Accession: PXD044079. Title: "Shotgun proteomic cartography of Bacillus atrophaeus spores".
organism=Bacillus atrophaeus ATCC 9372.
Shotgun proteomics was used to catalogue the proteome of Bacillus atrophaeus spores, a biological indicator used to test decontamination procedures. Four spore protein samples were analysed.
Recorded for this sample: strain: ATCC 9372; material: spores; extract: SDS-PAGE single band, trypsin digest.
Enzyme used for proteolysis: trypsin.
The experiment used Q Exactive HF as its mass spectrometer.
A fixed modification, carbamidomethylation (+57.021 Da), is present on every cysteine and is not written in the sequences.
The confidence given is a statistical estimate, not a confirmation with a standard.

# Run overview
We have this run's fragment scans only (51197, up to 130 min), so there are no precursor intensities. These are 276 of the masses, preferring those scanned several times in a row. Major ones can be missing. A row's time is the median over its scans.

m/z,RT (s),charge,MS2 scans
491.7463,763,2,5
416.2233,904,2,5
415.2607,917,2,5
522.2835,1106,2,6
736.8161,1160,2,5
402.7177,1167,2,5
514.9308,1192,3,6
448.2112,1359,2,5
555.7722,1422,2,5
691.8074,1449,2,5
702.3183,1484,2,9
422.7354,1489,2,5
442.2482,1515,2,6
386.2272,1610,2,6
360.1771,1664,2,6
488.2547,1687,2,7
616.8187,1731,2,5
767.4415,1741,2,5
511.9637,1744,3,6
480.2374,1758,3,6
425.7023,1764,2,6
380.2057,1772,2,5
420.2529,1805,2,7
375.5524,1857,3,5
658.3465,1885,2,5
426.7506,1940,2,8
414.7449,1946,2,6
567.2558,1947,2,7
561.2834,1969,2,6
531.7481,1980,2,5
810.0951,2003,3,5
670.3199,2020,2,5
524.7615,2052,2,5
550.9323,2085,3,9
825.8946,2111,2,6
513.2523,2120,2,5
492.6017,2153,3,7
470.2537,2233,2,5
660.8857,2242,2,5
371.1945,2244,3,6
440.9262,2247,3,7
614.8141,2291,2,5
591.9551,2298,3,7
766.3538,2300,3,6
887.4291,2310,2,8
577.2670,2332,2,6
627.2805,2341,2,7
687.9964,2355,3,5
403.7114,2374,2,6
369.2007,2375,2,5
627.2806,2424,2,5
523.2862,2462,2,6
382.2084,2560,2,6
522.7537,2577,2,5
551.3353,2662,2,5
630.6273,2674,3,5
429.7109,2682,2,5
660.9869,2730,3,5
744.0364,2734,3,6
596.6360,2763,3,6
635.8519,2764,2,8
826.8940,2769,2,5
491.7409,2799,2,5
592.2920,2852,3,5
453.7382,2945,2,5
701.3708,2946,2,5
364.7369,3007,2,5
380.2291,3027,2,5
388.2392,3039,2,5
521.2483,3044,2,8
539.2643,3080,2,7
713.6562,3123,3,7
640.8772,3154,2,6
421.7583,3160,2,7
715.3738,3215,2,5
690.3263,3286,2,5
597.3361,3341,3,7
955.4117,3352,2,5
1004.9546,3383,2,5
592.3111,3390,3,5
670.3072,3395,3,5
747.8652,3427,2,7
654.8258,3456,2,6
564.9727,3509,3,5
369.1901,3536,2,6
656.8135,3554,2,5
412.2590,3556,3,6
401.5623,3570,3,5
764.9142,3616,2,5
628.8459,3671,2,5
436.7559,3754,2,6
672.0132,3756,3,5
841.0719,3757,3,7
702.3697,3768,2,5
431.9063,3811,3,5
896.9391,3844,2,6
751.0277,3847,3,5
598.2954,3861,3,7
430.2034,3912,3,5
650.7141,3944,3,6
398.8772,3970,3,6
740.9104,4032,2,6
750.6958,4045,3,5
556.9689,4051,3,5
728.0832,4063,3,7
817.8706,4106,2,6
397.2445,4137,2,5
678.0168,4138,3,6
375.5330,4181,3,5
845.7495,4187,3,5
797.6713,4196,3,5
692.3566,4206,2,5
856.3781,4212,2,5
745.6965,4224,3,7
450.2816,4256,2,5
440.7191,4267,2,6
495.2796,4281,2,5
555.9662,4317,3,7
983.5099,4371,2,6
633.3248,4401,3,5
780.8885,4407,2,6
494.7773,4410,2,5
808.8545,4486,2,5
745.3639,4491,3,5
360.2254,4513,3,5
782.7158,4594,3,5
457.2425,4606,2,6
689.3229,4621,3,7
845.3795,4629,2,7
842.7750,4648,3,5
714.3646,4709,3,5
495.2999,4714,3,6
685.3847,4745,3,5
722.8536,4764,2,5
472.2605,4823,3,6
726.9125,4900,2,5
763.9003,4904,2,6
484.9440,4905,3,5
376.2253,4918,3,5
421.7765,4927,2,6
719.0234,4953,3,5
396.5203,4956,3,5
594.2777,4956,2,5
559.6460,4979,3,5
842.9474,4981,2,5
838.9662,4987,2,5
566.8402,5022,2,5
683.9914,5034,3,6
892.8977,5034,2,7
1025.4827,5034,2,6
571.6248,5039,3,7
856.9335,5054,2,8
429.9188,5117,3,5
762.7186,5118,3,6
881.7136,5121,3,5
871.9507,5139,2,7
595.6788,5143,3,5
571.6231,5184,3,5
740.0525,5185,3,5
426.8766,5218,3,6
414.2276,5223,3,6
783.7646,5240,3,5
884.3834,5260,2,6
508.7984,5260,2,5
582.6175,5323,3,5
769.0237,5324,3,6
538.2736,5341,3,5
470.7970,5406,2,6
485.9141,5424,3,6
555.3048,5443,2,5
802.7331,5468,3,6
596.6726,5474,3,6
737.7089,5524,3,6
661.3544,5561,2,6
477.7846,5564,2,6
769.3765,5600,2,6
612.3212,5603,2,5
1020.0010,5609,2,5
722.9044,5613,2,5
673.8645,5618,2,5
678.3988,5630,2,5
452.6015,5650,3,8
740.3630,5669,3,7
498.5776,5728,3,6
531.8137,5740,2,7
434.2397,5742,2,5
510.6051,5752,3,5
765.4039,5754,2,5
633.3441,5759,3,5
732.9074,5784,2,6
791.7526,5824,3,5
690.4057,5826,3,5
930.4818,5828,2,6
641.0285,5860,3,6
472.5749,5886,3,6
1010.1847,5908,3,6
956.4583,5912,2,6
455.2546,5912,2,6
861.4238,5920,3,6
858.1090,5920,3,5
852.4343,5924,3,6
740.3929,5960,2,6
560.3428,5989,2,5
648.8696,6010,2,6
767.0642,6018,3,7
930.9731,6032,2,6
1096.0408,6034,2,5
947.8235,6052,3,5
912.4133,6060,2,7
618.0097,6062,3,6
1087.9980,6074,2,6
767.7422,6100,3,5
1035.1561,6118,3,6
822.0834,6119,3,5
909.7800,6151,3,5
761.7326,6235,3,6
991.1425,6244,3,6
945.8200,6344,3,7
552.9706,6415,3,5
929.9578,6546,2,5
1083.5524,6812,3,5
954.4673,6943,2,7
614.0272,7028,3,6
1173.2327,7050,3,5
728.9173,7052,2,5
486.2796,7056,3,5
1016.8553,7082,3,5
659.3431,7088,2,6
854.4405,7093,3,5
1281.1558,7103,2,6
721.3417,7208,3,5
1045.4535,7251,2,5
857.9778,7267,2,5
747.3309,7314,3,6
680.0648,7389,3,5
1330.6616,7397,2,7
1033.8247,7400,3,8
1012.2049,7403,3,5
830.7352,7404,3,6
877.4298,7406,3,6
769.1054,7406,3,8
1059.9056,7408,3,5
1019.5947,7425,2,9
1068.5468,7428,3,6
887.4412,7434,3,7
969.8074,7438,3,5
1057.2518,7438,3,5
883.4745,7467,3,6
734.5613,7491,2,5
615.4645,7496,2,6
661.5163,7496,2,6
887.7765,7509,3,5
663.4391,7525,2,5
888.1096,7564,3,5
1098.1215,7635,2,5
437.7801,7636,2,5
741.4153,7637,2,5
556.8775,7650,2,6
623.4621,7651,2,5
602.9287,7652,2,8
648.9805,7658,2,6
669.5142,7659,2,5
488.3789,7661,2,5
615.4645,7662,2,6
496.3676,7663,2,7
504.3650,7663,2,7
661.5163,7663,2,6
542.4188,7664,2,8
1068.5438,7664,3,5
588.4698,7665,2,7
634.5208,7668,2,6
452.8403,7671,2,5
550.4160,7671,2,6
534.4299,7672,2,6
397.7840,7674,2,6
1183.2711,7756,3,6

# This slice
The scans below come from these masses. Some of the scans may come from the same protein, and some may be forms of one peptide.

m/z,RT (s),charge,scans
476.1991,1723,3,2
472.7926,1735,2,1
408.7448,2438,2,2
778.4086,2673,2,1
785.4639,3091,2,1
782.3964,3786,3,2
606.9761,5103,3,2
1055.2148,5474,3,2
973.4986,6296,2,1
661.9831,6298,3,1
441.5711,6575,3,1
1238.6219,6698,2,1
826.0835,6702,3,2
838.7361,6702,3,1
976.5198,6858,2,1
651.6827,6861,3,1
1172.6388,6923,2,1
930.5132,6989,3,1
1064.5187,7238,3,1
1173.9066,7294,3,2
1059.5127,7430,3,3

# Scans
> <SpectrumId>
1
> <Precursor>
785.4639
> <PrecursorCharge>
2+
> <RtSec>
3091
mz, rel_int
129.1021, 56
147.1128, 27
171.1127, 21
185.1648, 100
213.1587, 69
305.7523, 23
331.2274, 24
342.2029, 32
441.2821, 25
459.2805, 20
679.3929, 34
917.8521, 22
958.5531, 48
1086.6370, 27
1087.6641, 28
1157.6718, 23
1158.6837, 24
Rank 1: VIEAAKEEIKQAIK 0.99
Peaks accounted for:
- 129.10: y1-H2O
- 147.11: y1
- 185.16: a2
- 213.16: b2
- 331.23: y3
- 342.20: b3
- 441.28: y4-H2O
- 679.39: y12^2
- 958.55: y8
- 1086.64: y9
- 1157.67: y10
- 1158.68: y10 isotope

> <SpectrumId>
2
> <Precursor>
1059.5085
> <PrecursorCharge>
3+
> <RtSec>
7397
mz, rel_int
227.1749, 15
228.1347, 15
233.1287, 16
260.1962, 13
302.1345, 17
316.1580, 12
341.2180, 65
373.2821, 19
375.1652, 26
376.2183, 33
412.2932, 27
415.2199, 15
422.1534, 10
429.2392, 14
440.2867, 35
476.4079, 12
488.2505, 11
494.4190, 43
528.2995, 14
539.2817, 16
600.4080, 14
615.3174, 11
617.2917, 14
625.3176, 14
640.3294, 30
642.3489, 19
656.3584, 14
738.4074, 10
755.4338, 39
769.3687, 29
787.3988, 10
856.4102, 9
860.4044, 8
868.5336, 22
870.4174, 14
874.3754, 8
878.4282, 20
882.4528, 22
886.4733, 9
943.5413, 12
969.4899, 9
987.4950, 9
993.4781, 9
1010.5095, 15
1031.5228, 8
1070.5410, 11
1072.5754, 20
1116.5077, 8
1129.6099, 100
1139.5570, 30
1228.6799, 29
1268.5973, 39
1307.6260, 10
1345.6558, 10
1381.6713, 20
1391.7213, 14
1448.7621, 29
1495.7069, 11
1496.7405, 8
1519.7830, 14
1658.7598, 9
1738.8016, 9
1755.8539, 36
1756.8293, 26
Rank 1: VSDLINIMYEELPYNLEEQLETYTQK with an M+1 precursor 0.70 / VSDLINIMYEELPYN[+0.9840]LEEQLETYTQK 0.05
Peaks accounted for under the best match:
- 302.13: b3
- 341.22: internal LIN
- 375.17: internal PYN
- 376.22: y3
- 415.22: b4
- 422.15: internal YEE
- 488.25: internal LPYN
- 528.30: b5
- 539.28: y4
- 617.29: internal PYNLE
- 625.32: b6-NH3
- 640.33: y5
- 642.35: b6
- 738.41: b7-NH3
- 755.43: b7
- 769.37: y6
- 878.43: y14^2
- 882.45: y7
- 886.47: b8
- 993.48: y8-NH3
- 1010.51: y8
- 1031.52: b9-H2O
- 1139.56: y9
- 1268.60: y10
- 1307.63: b11
- 1381.67: y11
- 1495.71: y12
- 1658.76: y13
- 1738.80: y14-NH3
- 1755.85: y14

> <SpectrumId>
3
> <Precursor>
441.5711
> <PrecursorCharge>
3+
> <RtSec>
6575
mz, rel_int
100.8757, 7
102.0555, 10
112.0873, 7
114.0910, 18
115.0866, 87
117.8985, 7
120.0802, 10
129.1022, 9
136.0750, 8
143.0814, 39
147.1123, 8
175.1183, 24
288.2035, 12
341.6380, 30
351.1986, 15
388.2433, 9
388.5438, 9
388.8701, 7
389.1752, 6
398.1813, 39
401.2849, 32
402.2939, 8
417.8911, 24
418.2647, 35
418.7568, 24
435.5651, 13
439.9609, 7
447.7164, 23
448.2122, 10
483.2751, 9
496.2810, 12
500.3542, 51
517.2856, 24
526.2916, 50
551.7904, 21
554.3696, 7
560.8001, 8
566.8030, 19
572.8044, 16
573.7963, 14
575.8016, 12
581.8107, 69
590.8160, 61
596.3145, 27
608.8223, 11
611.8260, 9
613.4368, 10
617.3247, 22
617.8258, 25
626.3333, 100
Rank 1: unassigned

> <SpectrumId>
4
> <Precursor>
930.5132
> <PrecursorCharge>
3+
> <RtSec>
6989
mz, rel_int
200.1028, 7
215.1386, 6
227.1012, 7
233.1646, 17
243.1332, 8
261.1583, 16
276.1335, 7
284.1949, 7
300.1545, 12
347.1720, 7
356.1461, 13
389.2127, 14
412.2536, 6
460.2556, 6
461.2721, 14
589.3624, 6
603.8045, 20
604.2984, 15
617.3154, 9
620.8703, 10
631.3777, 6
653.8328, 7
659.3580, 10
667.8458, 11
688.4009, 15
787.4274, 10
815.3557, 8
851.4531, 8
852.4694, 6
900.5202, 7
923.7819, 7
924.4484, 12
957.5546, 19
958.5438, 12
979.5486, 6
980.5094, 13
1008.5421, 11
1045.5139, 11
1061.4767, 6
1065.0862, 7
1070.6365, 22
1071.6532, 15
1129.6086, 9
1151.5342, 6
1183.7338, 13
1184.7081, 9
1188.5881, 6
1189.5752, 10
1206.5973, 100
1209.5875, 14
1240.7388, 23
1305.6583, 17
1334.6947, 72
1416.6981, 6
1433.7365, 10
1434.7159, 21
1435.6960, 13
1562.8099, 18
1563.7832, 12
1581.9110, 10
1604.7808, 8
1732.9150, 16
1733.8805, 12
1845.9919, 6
Rank 1: KLFQAAGALGLLGIEVPEEYGGLSLNK with an M+2 precursor 0.99
Peaks accounted for:
- 200.10: internal QA
- 215.14: internal IE-CO
- 227.10: internal PE
- 243.13: internal IE
- 261.16: y2
- 276.13: internal FQ
- 284.19: internal LGL
- 300.15: internal GIE
- 347.17: internal FQA
- 356.15: internal PEE
- 460.26: internal LFQA
- 461.27: y4
- 603.80: y11^2
- 620.87: b13^2
- 631.38: y6
- 688.40: y7
- 851.45: y8
- 900.52: b9
- 957.55: b10
- 980.51: y9
- 1065.09: y21^2
- 1070.64: b11
- 1183.73: b12
- 1188.59: y11-H2O
- 1189.58: y11-NH3
- 1206.60: y11
- 1240.74: b13
- 1305.66: y12
- 1416.70: y13-H2O
- 1434.72: y13
- 1581.91: b16

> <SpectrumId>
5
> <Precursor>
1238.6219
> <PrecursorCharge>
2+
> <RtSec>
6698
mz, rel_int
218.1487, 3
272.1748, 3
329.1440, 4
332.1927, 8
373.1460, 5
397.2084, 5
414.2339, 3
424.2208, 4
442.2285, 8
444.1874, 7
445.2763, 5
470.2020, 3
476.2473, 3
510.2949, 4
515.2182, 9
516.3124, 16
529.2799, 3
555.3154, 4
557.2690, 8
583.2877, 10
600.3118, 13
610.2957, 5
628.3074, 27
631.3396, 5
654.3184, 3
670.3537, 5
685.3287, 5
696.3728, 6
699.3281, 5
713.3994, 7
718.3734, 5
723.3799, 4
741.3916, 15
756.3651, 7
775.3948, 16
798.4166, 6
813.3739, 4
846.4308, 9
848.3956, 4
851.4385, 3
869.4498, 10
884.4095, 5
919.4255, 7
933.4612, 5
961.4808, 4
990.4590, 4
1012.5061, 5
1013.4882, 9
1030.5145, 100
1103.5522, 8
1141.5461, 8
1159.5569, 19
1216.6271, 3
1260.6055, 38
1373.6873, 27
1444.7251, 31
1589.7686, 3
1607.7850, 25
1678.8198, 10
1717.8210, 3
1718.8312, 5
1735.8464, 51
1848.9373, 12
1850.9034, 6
Rank 1: LAAGEWIGAYALTEPSAGSDALNAK 0.99
Peaks accounted for:
- 218.15: y2
- 329.14: internal AAGE
- 332.19: y3
- 414.23: a5
- 424.22: b5-H2O
- 442.23: b5
- 444.19: internal AGEW
- 445.28: y4
- 516.31: y5
- 600.31: a6
- 610.30: b6-H2O
- 628.31: b6
- 631.34: y6
- 713.40: a7
- 718.37: y7
- 723.38: b7-H2O
- 741.39: b7
- 775.39: y8
- 798.42: b8
- 846.43: y9
- 851.44: b9-H2O
- 869.45: b9
- 933.46: y10
- 1012.51: y11-H2O
- 1013.49: y11-NH3
- 1030.51: y11
- 1103.55: b11
- 1141.55: y12-H2O
- 1159.56: y12
- 1216.63: b12
- 1260.61: y13
- 1373.69: y14
- 1444.73: y15
- 1589.77: y16-H2O
- 1607.79: y16
- 1678.82: y17
- 1717.82: y18-H2O
- 1718.83: y18-NH3
- 1735.85: y18
- 1848.94: y19

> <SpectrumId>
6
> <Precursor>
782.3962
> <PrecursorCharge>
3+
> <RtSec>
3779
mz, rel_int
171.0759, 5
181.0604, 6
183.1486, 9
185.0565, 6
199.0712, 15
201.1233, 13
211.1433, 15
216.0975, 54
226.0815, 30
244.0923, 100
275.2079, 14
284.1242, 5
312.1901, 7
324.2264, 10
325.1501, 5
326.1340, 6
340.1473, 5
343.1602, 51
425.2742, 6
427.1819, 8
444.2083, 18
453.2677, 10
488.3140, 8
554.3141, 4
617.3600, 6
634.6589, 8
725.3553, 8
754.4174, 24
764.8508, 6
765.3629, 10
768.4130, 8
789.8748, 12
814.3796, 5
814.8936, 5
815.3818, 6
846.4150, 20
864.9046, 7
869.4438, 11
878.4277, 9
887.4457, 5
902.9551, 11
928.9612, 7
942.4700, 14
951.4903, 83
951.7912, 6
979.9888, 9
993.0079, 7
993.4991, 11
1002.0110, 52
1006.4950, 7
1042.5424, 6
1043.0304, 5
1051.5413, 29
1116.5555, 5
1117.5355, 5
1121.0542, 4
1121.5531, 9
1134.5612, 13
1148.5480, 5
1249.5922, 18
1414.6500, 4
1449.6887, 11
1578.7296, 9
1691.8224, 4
Rank 1: NEVTPLIESIDQHDHENVKK 0.99
Peaks accounted for:
- 183.15: internal PL-CO
- 201.12: internal VT
- 211.14: internal PL
- 216.10: a2
- 226.08: b2-H2O
- 244.09: b2
- 275.21: y2
- 312.19: internal TPL
- 324.23: internal PLI
- 325.15: b3-H2O
- 326.13: b3-NH3
- 343.16: b3
- 425.27: internal TPLI
- 427.18: b4-NH3
- 444.21: b4
- 453.27: internal PLIE
- 488.31: y4
- 617.36: y5
- 725.36: y12^2
- 754.42: y6
- 789.87: y13^2
- 846.42: y14^2
- 864.90: b15^2
- 869.44: y7
- 902.96: y15^2
- 942.47: y16-H2O^2
- 951.49: y16^2
- 993.01: y17-H2O^2
- 993.50: y17-NH3^2
- 1002.01: y17^2
- 1006.50: y8
- 1042.54: y18-H2O^2
- 1043.03: y18-NH3^2
- 1051.54: y18^2
- 1116.56: y9-H2O
- 1117.54: y9-NH3
- 1134.56: y9
- 1249.59: y10
- 1449.69: y12
- 1578.73: y13
- 1691.82: y14

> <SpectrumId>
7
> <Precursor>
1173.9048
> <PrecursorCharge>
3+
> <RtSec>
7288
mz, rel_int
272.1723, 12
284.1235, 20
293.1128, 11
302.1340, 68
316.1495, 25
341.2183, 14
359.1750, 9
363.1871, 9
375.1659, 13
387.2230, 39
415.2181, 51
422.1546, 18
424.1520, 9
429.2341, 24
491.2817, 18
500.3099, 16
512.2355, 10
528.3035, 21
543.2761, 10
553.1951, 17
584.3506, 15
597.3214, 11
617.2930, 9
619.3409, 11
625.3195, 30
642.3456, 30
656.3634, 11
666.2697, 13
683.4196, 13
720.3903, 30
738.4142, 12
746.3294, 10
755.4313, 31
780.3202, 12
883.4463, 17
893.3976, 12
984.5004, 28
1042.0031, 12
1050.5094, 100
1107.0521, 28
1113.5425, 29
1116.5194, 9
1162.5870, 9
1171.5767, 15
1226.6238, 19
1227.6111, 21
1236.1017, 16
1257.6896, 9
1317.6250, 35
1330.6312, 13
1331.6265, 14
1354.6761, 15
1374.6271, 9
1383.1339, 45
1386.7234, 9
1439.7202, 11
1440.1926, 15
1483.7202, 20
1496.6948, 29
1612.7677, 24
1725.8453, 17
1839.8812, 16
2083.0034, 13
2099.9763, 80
Rank 1: VSDLINIMYEELPYNLEEQLETYTQKESK 0.99
Peaks accounted for:
- 284.12: b3-H2O
- 293.11: internal YE
- 302.13: b3
- 316.15: internal SDL
- 341.22: internal LIN
- 359.18: internal NIM
- 363.19: y3
- 375.17: internal PYN
- 387.22: a4
- 415.22: b4
- 422.15: internal YEE
- 424.15: internal MYE
- 429.23: internal SDLI
- 491.28: y4
- 500.31: a5
- 528.30: b5
- 553.20: internal MYEE
- 617.29: internal PYNLE
- 619.34: y5
- 625.32: b6-NH3
- 642.35: b6
- 720.39: y6
- 746.33: internal PYNLEE
- 755.43: b7
- 883.45: y7
- 984.50: y8
- 1042.00: y17-NH3^2
- 1050.51: y17^2
- 1107.05: y18^2
- 1113.54: y9
- 1171.58: y19^2
- 1226.62: y10
- 1236.10: y20^2
- 1317.63: y21^2
- 1354.68: y11
- 1374.63: y22-NH3^2
- 1383.13: y22^2
- 1483.72: y12
- 1496.69: y24^2
- 1612.77: y13
- 1725.85: y14
- 1839.88: y15
- 2083.00: y17-NH3

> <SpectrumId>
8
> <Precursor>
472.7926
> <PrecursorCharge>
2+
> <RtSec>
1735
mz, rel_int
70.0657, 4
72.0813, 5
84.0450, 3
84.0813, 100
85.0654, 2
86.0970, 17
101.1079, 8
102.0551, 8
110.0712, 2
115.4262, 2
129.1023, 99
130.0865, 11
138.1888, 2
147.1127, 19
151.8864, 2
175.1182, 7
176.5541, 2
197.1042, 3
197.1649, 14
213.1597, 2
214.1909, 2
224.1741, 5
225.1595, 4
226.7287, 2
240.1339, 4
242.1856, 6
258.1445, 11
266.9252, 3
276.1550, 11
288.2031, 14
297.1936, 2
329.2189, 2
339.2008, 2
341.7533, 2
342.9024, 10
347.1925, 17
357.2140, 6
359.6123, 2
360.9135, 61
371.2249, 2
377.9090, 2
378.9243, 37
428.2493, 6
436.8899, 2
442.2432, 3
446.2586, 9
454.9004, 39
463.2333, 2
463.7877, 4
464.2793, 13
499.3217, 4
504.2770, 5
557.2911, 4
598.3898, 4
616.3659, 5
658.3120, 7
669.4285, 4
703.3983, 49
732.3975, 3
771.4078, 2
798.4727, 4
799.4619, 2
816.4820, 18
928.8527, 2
Rank 1: KLSGLVAEK 0.99
Peaks accounted for:
- 72.08: imm V
- 84.05: imm E-H2O
- 84.08: imm K-NH3
- 86.10: imm L/I
- 101.11: a1
- 102.06: imm E
- 129.10: y1-H2O
- 130.09: y1-NH3
- 147.11: y1
- 214.19: a2
- 224.17: b2-H2O
- 225.16: b2-NH3
- 242.19: b2
- 258.14: y2-H2O
- 276.16: y2
- 329.22: b3
- 347.19: y3
- 357.21: internal SGLV
- 428.25: y4-H2O
- 446.26: y4
- 463.79: parent-H2O^2
- 464.28: parent-NH3^2
- 499.32: b5
- 598.39: b6
- 616.37: y6
- 669.43: b7
- 703.40: y7
- 798.47: b8
- 799.46: y8-NH3
- 816.48: y8

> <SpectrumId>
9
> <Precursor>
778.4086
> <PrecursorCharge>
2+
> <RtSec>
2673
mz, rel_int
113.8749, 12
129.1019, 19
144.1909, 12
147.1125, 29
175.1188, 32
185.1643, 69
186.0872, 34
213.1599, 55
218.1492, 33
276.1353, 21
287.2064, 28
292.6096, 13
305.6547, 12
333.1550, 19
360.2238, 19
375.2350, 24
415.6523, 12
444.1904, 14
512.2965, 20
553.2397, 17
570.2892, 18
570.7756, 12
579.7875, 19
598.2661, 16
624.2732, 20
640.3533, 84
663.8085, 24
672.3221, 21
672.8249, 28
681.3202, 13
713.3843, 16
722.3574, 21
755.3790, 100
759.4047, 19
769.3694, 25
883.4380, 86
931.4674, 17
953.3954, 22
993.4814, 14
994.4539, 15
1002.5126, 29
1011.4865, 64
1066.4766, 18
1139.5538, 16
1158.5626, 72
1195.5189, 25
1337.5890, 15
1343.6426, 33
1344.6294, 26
Rank 1: none found

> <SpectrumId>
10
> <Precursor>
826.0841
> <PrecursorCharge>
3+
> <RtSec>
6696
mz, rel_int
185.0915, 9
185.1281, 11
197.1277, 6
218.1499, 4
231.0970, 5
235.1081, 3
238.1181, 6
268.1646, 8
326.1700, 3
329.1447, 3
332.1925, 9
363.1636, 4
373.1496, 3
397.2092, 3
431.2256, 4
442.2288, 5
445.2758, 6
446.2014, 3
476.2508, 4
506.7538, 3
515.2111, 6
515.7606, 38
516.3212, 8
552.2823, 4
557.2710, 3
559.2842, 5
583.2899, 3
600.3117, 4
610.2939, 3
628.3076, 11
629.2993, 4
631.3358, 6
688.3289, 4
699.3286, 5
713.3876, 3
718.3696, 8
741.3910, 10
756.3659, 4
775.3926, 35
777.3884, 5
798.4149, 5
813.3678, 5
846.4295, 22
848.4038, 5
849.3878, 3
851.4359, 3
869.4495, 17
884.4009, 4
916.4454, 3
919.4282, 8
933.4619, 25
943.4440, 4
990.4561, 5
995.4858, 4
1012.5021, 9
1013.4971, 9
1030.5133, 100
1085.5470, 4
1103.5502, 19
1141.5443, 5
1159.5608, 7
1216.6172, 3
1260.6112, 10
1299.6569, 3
Same neutral mass as scan 5, in a different charge state and at about the same time. The peaks in common include that scan's y6, y7, y8, y9, y10, y11, y12 and y13.
Rank 1: LAAGEWIGAYALTEPSAGSDALNAK 0.99
Peaks accounted for:
- 185.09: internal PS
- 185.13: b2
- 218.15: y2
- 231.10: internal TE
- 235.11: internal AY
- 329.14: internal AAGE
- 332.19: y3
- 363.16: internal GAYA
- 373.15: internal GEW
- 442.23: b5
- 445.28: y4
- 506.75: y11-H2O^2
- 515.21: internal PSAGSD
- 515.76: y11^2
- 600.31: a6
- 610.29: b6-H2O
- 628.31: b6
- 631.34: y6
- 718.37: y7
- 741.39: b7
- 775.39: y8
- 798.41: b8
- 846.43: y9
- 851.44: b9-H2O
- 869.45: b9
- 933.46: y10
- 1012.50: y11-H2O
- 1013.50: y11-NH3
- 1030.51: y11
- 1085.55: b11-H2O
- 1103.55: b11
- 1141.54: y12-H2O
- 1159.56: y12
- 1260.61: y13

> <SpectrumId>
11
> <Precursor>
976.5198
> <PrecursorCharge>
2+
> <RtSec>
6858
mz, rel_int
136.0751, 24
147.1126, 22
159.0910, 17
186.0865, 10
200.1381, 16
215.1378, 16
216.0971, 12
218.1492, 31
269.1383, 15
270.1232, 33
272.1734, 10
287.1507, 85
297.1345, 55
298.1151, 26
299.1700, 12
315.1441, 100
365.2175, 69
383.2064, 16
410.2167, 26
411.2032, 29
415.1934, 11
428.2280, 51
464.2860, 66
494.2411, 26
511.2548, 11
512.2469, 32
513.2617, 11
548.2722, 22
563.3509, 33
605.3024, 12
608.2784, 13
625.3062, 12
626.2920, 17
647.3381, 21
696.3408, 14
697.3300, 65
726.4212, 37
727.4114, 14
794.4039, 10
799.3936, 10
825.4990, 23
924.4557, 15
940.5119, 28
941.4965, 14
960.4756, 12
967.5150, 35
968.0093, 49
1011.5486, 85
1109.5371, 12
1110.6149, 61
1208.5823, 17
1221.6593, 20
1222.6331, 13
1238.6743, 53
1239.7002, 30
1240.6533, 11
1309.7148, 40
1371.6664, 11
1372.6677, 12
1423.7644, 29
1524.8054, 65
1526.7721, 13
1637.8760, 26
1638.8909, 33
Rank 1: QWITNAQVADVYVVFAK 0.99
Peaks accounted for:
- 136.08: imm Y
- 147.11: y1
- 159.09: imm W
- 186.09: internal NA
- 200.14: y2-H2O
- 215.14: internal IT
- 216.10: internal TN
- 218.15: y2
- 287.15: a2
- 297.13: b2-H2O
- 298.12: b2-NH3
- 299.17: internal AQV
- 315.14: b2
- 365.22: y3
- 410.22: b3-H2O
- 411.20: b3-NH3
- 415.19: internal TNAQ
- 428.23: b3
- 464.29: y4
- 512.25: b4-NH3
- 563.35: y5
- 625.31: b5-H2O
- 626.29: b5-NH3
- 696.34: b6-H2O
- 697.33: b6-NH3
- 726.42: y6
- 924.46: b8-NH3
- 940.51: y8
- 967.52: parent-H2O^2
- 968.01: parent-NH3^2
- 1011.55: y9
- 1109.54: b10-H2O
- 1110.61: y10
- 1221.66: y11-NH3
- 1238.67: y11
- 1309.71: y12
- 1371.67: b12-H2O
- 1372.67: b12-H2O isotope
- 1423.76: y13
- 1524.81: y14
- 1637.88: y15
- 1638.89: y15 isotope

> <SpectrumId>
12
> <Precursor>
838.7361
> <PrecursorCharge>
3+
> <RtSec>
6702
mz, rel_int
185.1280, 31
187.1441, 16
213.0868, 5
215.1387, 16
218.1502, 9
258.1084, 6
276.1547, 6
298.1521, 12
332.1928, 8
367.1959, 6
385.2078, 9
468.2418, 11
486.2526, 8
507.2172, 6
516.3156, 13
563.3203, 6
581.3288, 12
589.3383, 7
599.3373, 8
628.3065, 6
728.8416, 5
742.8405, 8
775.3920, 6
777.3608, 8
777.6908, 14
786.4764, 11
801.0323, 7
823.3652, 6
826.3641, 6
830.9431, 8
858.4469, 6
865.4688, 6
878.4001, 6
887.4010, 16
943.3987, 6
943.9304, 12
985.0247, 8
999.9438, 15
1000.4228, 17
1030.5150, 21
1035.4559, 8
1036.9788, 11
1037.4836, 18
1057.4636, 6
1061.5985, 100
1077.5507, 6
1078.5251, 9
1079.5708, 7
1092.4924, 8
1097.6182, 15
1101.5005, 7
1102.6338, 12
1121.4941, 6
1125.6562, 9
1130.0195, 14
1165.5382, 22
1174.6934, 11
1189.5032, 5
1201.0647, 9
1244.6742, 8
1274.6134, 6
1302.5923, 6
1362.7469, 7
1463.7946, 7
Compared with scan 10, the neutral mass is about 37.96 Da heavier. The peaks in common include scan 10's b2, b6, y2, y3, y8 and y11.
Rank 1: LAAGEWIGAYALTEPSAGSDALNAK, carrying a potassium ion in place of a proton (+37.956 Da) at an undetermined site 0.90
Peaks accounted for:
- 185.13: b2
- 218.15: y2
- 258.11: internal AGE
- 332.19: y3
- 516.32: y5
- 628.31: b6
- 775.39: y8
- 777.36: y23^3
- 777.69: y23^3 isotope
- 823.37: y16^2
- 878.40: y18-H2O^2
- 887.40: y18^2
- 943.93: y19^2
- 1030.52: y11
- 1036.98: y20^2
- 1037.48: y20^2 isotope
- 1092.49: y21-H2O^2
- 1101.50: y21^2
- 1121.49: y22-NH3^2
- 1130.02: y22^2
- 1165.54: y23^2
- 1201.06: y24^2

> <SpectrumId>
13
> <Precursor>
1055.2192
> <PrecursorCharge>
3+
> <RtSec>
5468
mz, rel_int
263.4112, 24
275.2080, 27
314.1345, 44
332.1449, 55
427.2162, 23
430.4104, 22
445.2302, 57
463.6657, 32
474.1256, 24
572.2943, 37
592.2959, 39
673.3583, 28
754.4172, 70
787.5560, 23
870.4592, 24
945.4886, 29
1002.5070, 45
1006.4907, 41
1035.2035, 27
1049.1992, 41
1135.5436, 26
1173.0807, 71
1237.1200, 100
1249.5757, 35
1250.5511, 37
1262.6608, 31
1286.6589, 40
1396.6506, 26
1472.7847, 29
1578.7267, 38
Against scan 6, the neutral mass is about 818.47 Da heavier. Recurring here: that scan's y2, y6, y8, y10 and y13. Shifted by that mass: that scan's b4 to 1262.66 (b11 here).
Rank 1: TTELFVKNEVTPLIESIDQHDHENVKK 0.90
Peaks accounted for:
- 275.21: y2
- 314.13: b3-H2O
- 332.14: b3
- 427.22: b4-H2O
- 445.23: b4
- 572.29: b10-H2O^2
- 592.30: b5
- 673.36: b6-H2O
- 754.42: y6
- 1006.49: y8
- 1049.20: parent-H2O^3
- 1173.08: y20^2
- 1237.12: y21^2
- 1249.58: y10
- 1262.66: b11
- 1286.66: y22^2
- 1472.78: b13
- 1578.73: y13

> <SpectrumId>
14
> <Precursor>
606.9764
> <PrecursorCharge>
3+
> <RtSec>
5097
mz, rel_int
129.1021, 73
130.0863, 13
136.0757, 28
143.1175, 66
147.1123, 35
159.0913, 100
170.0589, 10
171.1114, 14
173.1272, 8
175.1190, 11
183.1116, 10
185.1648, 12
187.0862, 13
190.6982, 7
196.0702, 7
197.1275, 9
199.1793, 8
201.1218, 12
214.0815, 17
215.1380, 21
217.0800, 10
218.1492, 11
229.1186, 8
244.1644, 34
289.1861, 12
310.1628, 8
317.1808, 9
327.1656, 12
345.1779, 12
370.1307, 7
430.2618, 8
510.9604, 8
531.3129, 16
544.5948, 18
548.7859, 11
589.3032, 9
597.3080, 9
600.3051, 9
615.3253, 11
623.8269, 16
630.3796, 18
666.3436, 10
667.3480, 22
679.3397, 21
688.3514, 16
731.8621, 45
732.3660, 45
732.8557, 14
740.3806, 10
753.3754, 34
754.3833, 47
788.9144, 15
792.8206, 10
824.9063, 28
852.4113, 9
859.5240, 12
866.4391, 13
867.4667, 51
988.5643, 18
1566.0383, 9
Rank 1: GLWSEEEETKVIEAAK 0.99
Peaks accounted for:
- 129.10: y1-H2O
- 130.09: y1-NH3
- 143.12: a2
- 147.11: y1
- 159.09: imm W
- 171.11: b2
- 201.12: y2-NH3
- 217.08: internal SE
- 218.15: y2
- 289.19: y3
- 430.26: y8^2
- 531.31: y5
- 623.83: y11^2
- 630.38: y6
- 679.34: y12-H2O^2
- 688.35: y12^2
- 731.86: y13^2
- 732.37: y13^2 isotope
- 824.91: y14^2
- 859.52: y8
- 988.56: y9

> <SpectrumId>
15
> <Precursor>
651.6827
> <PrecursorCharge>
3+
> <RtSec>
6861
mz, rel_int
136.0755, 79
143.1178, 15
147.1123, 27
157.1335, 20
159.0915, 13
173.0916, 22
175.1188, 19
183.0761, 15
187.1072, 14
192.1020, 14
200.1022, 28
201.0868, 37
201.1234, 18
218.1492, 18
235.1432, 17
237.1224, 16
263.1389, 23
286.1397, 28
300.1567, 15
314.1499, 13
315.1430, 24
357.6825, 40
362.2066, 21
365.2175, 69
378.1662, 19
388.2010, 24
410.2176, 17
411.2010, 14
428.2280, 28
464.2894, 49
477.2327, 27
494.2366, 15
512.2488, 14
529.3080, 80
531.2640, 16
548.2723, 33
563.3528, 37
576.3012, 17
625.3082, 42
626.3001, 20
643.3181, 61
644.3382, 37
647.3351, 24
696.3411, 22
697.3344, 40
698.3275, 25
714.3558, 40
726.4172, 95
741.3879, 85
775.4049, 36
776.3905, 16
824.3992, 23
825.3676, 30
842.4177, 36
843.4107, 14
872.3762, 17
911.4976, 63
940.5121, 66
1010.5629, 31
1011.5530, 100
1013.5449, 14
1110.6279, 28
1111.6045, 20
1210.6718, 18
Rank 1: QWITNAQVADVYVVFAK with an M+1 precursor 0.99
Peaks accounted for:
- 136.08: imm Y
- 147.11: y1
- 159.09: imm W
- 200.10: internal AQ
- 201.12: y2-NH3
- 218.15: y2
- 235.14: internal VY-CO
- 263.14: internal VY
- 286.14: internal VAD
- 315.14: b2
- 362.21: internal VYV
- 365.22: y3
- 378.17: internal DVY
- 410.22: b3-H2O
- 411.20: b3-NH3
- 428.23: b3
- 464.29: y4
- 477.23: internal DVYV
- 512.25: b4-NH3
- 563.35: y5
- 625.31: b5-H2O
- 643.32: b5
- 696.34: b6-H2O
- 697.33: b6-NH3
- 714.36: b6
- 726.42: y6
- 824.40: b7-H2O
- 842.42: b7
- 940.51: y8
- 1011.55: y9

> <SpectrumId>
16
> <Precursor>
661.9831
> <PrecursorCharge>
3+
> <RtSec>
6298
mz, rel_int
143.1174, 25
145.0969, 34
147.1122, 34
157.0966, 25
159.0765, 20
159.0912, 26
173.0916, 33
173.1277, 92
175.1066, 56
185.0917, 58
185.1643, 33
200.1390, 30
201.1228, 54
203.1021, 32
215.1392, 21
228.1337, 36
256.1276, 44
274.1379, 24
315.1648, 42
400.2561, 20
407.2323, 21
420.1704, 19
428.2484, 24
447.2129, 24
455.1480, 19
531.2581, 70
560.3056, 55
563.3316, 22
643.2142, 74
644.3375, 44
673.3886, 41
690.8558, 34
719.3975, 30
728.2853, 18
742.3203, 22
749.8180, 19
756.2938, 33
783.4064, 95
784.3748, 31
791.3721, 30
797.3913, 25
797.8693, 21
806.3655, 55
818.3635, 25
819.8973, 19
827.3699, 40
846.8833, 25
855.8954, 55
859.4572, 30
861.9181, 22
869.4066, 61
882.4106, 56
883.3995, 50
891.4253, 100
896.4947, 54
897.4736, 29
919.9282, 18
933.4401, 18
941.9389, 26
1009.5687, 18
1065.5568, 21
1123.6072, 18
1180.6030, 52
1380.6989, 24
Rank 1: TTAVLNEEGTAWILNGEK with a calcium ion in place of two protons (+37.947 Da) (unlocalised) 0.90
Peaks accounted for:
- 147.11: y1
- 159.09: imm W
- 175.11: a2
- 185.09: b2-H2O
- 203.10: b2
- 256.13: b3-H2O
- 274.14: b3
- 315.16: y3-H2O
- 447.21: y4
- 560.31: y5
- 673.39: y6
- 749.82: y13^2
- 797.87: y14-NH3^2
- 806.37: y14^2
- 846.88: y15-H2O^2
- 855.90: y15^2
- 859.46: y7
- 882.41: y16-H2O^2
- 891.43: y16^2
- 933.44: y17-NH3^2
- 941.94: y17^2

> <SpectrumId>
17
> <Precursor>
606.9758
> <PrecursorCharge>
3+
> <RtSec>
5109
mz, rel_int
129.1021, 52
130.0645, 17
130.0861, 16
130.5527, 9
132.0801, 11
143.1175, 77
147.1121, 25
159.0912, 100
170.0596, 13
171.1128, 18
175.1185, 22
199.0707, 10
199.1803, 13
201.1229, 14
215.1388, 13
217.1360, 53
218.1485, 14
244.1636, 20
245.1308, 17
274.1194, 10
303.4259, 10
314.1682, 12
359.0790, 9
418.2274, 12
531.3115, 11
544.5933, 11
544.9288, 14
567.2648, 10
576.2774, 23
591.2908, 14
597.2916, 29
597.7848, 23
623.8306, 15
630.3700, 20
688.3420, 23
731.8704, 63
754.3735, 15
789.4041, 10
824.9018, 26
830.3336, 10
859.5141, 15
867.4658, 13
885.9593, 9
Same precursor as scan 14 and at about the same time. Shared peaks include that scan's y2, y5, y6, y8, y11^2, y12^2, y13^2 and y14^2.
Rank 1: GLWSEEEETKVIEAAK 0.99
Peaks accounted for:
- 129.10: y1-H2O
- 130.09: y1-NH3
- 143.12: a2
- 147.11: y1
- 159.09: imm W
- 171.11: b2
- 201.12: y2-NH3
- 218.15: y2
- 274.12: internal WS
- 314.17: internal IEA
- 418.23: y4
- 531.31: y5
- 623.83: y11^2
- 630.37: y6
- 688.34: y12^2
- 731.87: y13^2
- 824.90: y14^2
- 859.51: y8

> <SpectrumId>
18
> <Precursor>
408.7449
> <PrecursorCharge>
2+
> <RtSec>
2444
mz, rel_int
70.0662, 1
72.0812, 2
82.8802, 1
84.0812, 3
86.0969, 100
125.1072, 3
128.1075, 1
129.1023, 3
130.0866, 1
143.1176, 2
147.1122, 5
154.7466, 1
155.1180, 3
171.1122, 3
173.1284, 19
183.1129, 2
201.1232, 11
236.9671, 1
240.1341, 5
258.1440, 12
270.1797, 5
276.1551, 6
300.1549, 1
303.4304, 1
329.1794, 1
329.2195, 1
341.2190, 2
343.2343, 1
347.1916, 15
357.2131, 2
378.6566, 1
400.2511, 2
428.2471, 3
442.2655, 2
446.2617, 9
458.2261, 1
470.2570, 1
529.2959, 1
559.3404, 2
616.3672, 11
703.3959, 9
Compared with scan 8, this peptide measures about 128.10 Da lighter. Recurring here: scan 8's y1, y2, y3, y4, y6 and y7. Shifted by that mass: that scan's b3 to 201.12 (b2 here).
Rank 1: LSGLVAEK 0.99
Peaks accounted for:
- 72.08: imm V
- 84.08: imm K-NH3
- 86.10: imm L/I
- 129.10: y1-H2O
- 130.09: y1-NH3
- 143.12: internal GL-CO
- 147.11: y1
- 171.11: internal GL
- 173.13: a2
- 183.11: b2-H2O
- 201.12: b2
- 240.13: b3-H2O
- 258.14: b3
- 270.18: internal GLV
- 276.16: y2
- 300.15: internal VAE
- 329.18: y3-H2O
- 341.22: internal GLVA
- 347.19: y3
- 357.21: internal SGLV
- 428.25: y4-H2O
- 446.26: y4
- 559.34: y5
- 616.37: y6
- 703.40: y7

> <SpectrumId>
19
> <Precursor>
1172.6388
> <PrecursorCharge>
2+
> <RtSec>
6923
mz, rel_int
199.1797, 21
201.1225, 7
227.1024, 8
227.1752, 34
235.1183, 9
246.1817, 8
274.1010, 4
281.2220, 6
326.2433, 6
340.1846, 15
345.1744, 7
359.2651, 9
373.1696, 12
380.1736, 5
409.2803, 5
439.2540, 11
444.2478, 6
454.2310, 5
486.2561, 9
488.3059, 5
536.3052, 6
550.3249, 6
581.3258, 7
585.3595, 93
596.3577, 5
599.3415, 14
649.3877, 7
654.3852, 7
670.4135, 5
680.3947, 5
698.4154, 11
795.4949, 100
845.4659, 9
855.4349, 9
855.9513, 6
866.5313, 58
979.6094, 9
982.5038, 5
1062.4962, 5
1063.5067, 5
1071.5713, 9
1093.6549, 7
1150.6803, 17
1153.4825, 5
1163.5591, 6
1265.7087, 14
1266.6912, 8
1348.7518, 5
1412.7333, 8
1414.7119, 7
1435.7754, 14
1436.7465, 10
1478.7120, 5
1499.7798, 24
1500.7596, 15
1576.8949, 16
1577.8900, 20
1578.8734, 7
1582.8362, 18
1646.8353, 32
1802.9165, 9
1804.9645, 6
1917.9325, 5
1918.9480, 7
Rank 1: none found

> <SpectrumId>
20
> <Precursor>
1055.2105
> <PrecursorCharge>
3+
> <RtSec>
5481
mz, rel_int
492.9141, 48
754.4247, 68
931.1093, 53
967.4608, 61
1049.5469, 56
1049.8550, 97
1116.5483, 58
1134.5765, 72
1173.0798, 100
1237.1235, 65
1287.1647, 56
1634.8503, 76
Same precursor as scan 13 and at about the same time. Shared peaks include that scan's y6, y20^2 and y21^2.
Rank 1: TTELFVKNEVTPLIESIDQHDHENVKK 0.60
Peaks accounted for:
- 754.42: y6
- 1049.55: parent-NH3^3
- 1116.55: y9-H2O
- 1134.58: y9
- 1173.08: y20^2
- 1237.12: y21^2

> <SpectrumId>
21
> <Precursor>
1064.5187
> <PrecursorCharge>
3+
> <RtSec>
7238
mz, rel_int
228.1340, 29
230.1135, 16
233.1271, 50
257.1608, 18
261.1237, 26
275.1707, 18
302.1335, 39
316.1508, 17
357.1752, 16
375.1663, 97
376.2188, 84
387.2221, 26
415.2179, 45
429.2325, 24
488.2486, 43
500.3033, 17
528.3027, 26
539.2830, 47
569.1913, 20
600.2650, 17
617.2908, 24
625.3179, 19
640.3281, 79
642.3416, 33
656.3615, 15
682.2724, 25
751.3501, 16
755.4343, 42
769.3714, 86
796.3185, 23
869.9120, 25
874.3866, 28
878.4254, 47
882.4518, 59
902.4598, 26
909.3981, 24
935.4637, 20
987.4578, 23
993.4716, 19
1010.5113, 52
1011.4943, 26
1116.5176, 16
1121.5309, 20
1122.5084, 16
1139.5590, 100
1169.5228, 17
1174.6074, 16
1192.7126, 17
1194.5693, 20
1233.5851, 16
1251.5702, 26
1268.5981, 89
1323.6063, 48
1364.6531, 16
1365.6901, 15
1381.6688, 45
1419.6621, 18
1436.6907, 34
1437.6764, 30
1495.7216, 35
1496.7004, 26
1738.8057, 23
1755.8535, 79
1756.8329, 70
Against scan 7, the neutral mass is about 328.16 Da lighter. Recurring here: that scan's b3, b4, b5, b6 and b7.
Rank 1: VSDLINIM[+15.9949]YEELPYNLEEQLETYTQK 0.99
Peaks accounted for:
- 228.13: internal IN
- 230.11: internal TQ
- 257.16: y2-H2O
- 261.12: internal IM[+15.9949]
- 275.17: y2
- 302.13: b3
- 316.15: internal SDL
- 357.18: internal NLE
- 375.17: internal NIM[+15.9949]
- 376.22: y3
- 387.22: a4
- 415.22: b4
- 429.23: internal SDLI
- 488.25: internal LPYN
- 500.30: a5
- 528.30: b5
- 539.28: y4
- 569.19: internal M[+15.9949]YEE
- 617.29: internal PYNLE
- 625.32: b6-NH3
- 640.33: y5
- 642.34: b6
- 751.35: y6-H2O
- 755.43: b7
- 769.37: y6
- 869.91: y14-NH3^2
- 878.43: y14^2
- 882.45: y7
- 902.46: b8
- 1010.51: y8
- 1121.53: y9-H2O
- 1139.56: y9
- 1194.57: b10
- 1251.57: y10-NH3
- 1268.60: y10
- 1323.61: b11
- 1364.65: y11-NH3
- 1381.67: y11
- 1419.66: b12-NH3
- 1436.69: b12
- 1495.72: y12
- 1738.81: y14-NH3
- 1755.85: y14

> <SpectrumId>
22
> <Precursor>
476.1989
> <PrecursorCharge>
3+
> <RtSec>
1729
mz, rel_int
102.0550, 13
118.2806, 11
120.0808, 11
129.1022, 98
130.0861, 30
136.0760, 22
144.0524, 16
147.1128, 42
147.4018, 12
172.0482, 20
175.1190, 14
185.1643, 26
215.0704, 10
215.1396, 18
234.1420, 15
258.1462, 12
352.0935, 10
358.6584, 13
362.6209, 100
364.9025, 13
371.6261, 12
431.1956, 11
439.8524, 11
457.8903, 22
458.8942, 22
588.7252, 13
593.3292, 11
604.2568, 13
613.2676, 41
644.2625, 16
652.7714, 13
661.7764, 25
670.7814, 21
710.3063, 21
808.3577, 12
Rank 1: no confident match

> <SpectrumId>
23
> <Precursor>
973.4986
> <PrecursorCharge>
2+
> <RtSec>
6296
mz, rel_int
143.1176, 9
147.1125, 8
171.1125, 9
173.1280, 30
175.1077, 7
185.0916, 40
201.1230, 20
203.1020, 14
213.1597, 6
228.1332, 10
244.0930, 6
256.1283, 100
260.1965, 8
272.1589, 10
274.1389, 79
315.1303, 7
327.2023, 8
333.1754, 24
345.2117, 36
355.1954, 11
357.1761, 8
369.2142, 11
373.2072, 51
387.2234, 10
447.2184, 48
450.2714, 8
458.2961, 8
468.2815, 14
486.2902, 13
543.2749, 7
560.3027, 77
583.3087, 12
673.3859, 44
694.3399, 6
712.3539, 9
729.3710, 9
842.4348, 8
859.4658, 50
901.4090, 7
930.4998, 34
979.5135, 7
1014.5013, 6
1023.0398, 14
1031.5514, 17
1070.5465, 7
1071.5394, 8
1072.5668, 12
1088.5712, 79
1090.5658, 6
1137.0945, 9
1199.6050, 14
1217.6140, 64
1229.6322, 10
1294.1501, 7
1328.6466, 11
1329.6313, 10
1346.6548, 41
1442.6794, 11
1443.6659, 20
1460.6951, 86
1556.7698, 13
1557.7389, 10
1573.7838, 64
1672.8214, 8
Against scan 16, the neutral mass is about 37.94 Da lighter. The peaks in common include scan 16's b2, b3, y1, y4, y5, y6 and y7.
Rank 1: TTAVLNEEGTAWILNGEK 0.99
Peaks accounted for:
- 143.12: internal AV-CO
- 147.11: y1
- 171.11: internal AV
- 175.11: a2
- 185.09: b2-H2O
- 203.10: b2
- 213.16: internal VL
- 228.13: internal LN
- 244.09: internal NE
- 256.13: b3-H2O
- 272.16: internal TAV
- 274.14: b3
- 327.20: internal VLN
- 333.18: y3
- 345.21: a4
- 355.20: b4-H2O
- 357.18: internal LNE
- 373.21: b4
- 447.22: y4
- 458.30: a5
- 468.28: b5-H2O
- 486.29: b5
- 543.27: y5-NH3
- 560.30: y5
- 583.31: b6-NH3
- 673.39: y6
- 712.35: b7-NH3
- 729.37: b7
- 842.43: y7-NH3
- 859.47: y7
- 930.50: y8
- 1031.55: y9
- 1071.54: y10-NH3
- 1088.57: y10
- 1199.61: y11-H2O
- 1217.61: y11
- 1328.65: y12-H2O
- 1329.63: y12-NH3
- 1346.65: y12
- 1442.68: y13-H2O
- 1443.67: y13-NH3
- 1460.70: y13
- 1573.78: y14

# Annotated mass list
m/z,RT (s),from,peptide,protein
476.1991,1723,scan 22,unlabelled,-
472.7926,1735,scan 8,KLSGLVAEK,Acyl-CoA dehydrogenase (A0ABM5LUK9)
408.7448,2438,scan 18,LSGLVAEK,Acyl-CoA dehydrogenase (A0ABM5LUK9)
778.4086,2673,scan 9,unlabelled,-
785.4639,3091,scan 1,VIEAAKEEIKQAIK,Pyruvate dehydrogenase E1 component subunit alpha (A0ABN3Z841)
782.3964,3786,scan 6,NEVTPLIESIDQHDHENVKK,Acyl-CoA dehydrogenase (A0ABM5LUK9)
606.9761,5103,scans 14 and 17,GLWSEEEETKVIEAAK,Pyruvate dehydrogenase E1 component subunit alpha (A0ABN3Z841)
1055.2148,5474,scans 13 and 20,TTELFVKNEVTPLIESIDQHDHENVKK,Acyl-CoA dehydrogenase (A0ABM5LUK9)
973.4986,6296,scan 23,TTAVLNEEGTAWILNGEK,Acyl-CoA dehydrogenase (A0ABM5LUK9)
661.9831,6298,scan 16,TTAVLNEEGTAWILNGEK + a calcium ion in place of two protons (+37.947 Da) (site open),Acyl-CoA dehydrogenase (A0ABM5LUK9)
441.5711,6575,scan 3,unlabelled,-
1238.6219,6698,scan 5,LAAGEWIGAYALTEPSAGSDALNAK,Acyl-CoA dehydrogenase (A0ABM5LUK9)
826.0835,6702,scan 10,LAAGEWIGAYALTEPSAGSDALNAK,Acyl-CoA dehydrogenase (A0ABM5LUK9)
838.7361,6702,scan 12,LAAGEWIGAYALTEPSAGSDALNAK with a potassium ion in place of a proton (+37.956 Da); the site is not settled,Acyl-CoA dehydrogenase (A0ABM5LUK9)
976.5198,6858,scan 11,QWITNAQVADVYVVFAK,Acyl-CoA dehydrogenase (A0ABM5LUK9)
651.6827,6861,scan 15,QWITNAQVADVYVVFAK with an M+1 precursor,Acyl-CoA dehydrogenase (A0ABM5LUK9)
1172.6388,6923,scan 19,unlabelled,-
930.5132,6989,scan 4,KLFQAAGALGLLGIEVPEEYGGLSLNK with an M+2 precursor,Acyl-CoA dehydrogenase (A0ABM5LUK9)
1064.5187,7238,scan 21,VSDLINIM[+15.9949]YEELPYNLEEQLETYTQK,Pyruvate dehydrogenase E1 component subunit alpha (A0ABN3Z841)
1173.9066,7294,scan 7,VSDLINIMYEELPYNLEEQLETYTQKESK,Pyruvate dehydrogenase E1 component subunit alpha (A0ABN3Z841)
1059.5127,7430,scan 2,VSDLINIMYEELPYNLEEQLETYTQK with an M+1 precursor (uncertain),"Pyruvate dehydrogenase E1 component subunit alpha (A0ABN3Z841), if the peptide is right"

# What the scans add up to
- Scans 1, 7, 14, 17 and 21: 4 peptides of Pyruvate dehydrogenase E1 component subunit alpha (BATR1942_05060, A0ABN3Z841). These scans cover residues 310-333 and 343-371 of its 371 residues. Scan 2 may belong here too.
- Scans 4, 5, 6, 8, 10, 11, 12, 13, 15, 16, 18 and 23: 8 peptides of Acyl-CoA dehydrogenase (BATR1942_02810, A0ABM5LUK9). These scans cover residues 38-99 and 137-196 of its 571 residues. Scan 20 may belong here too.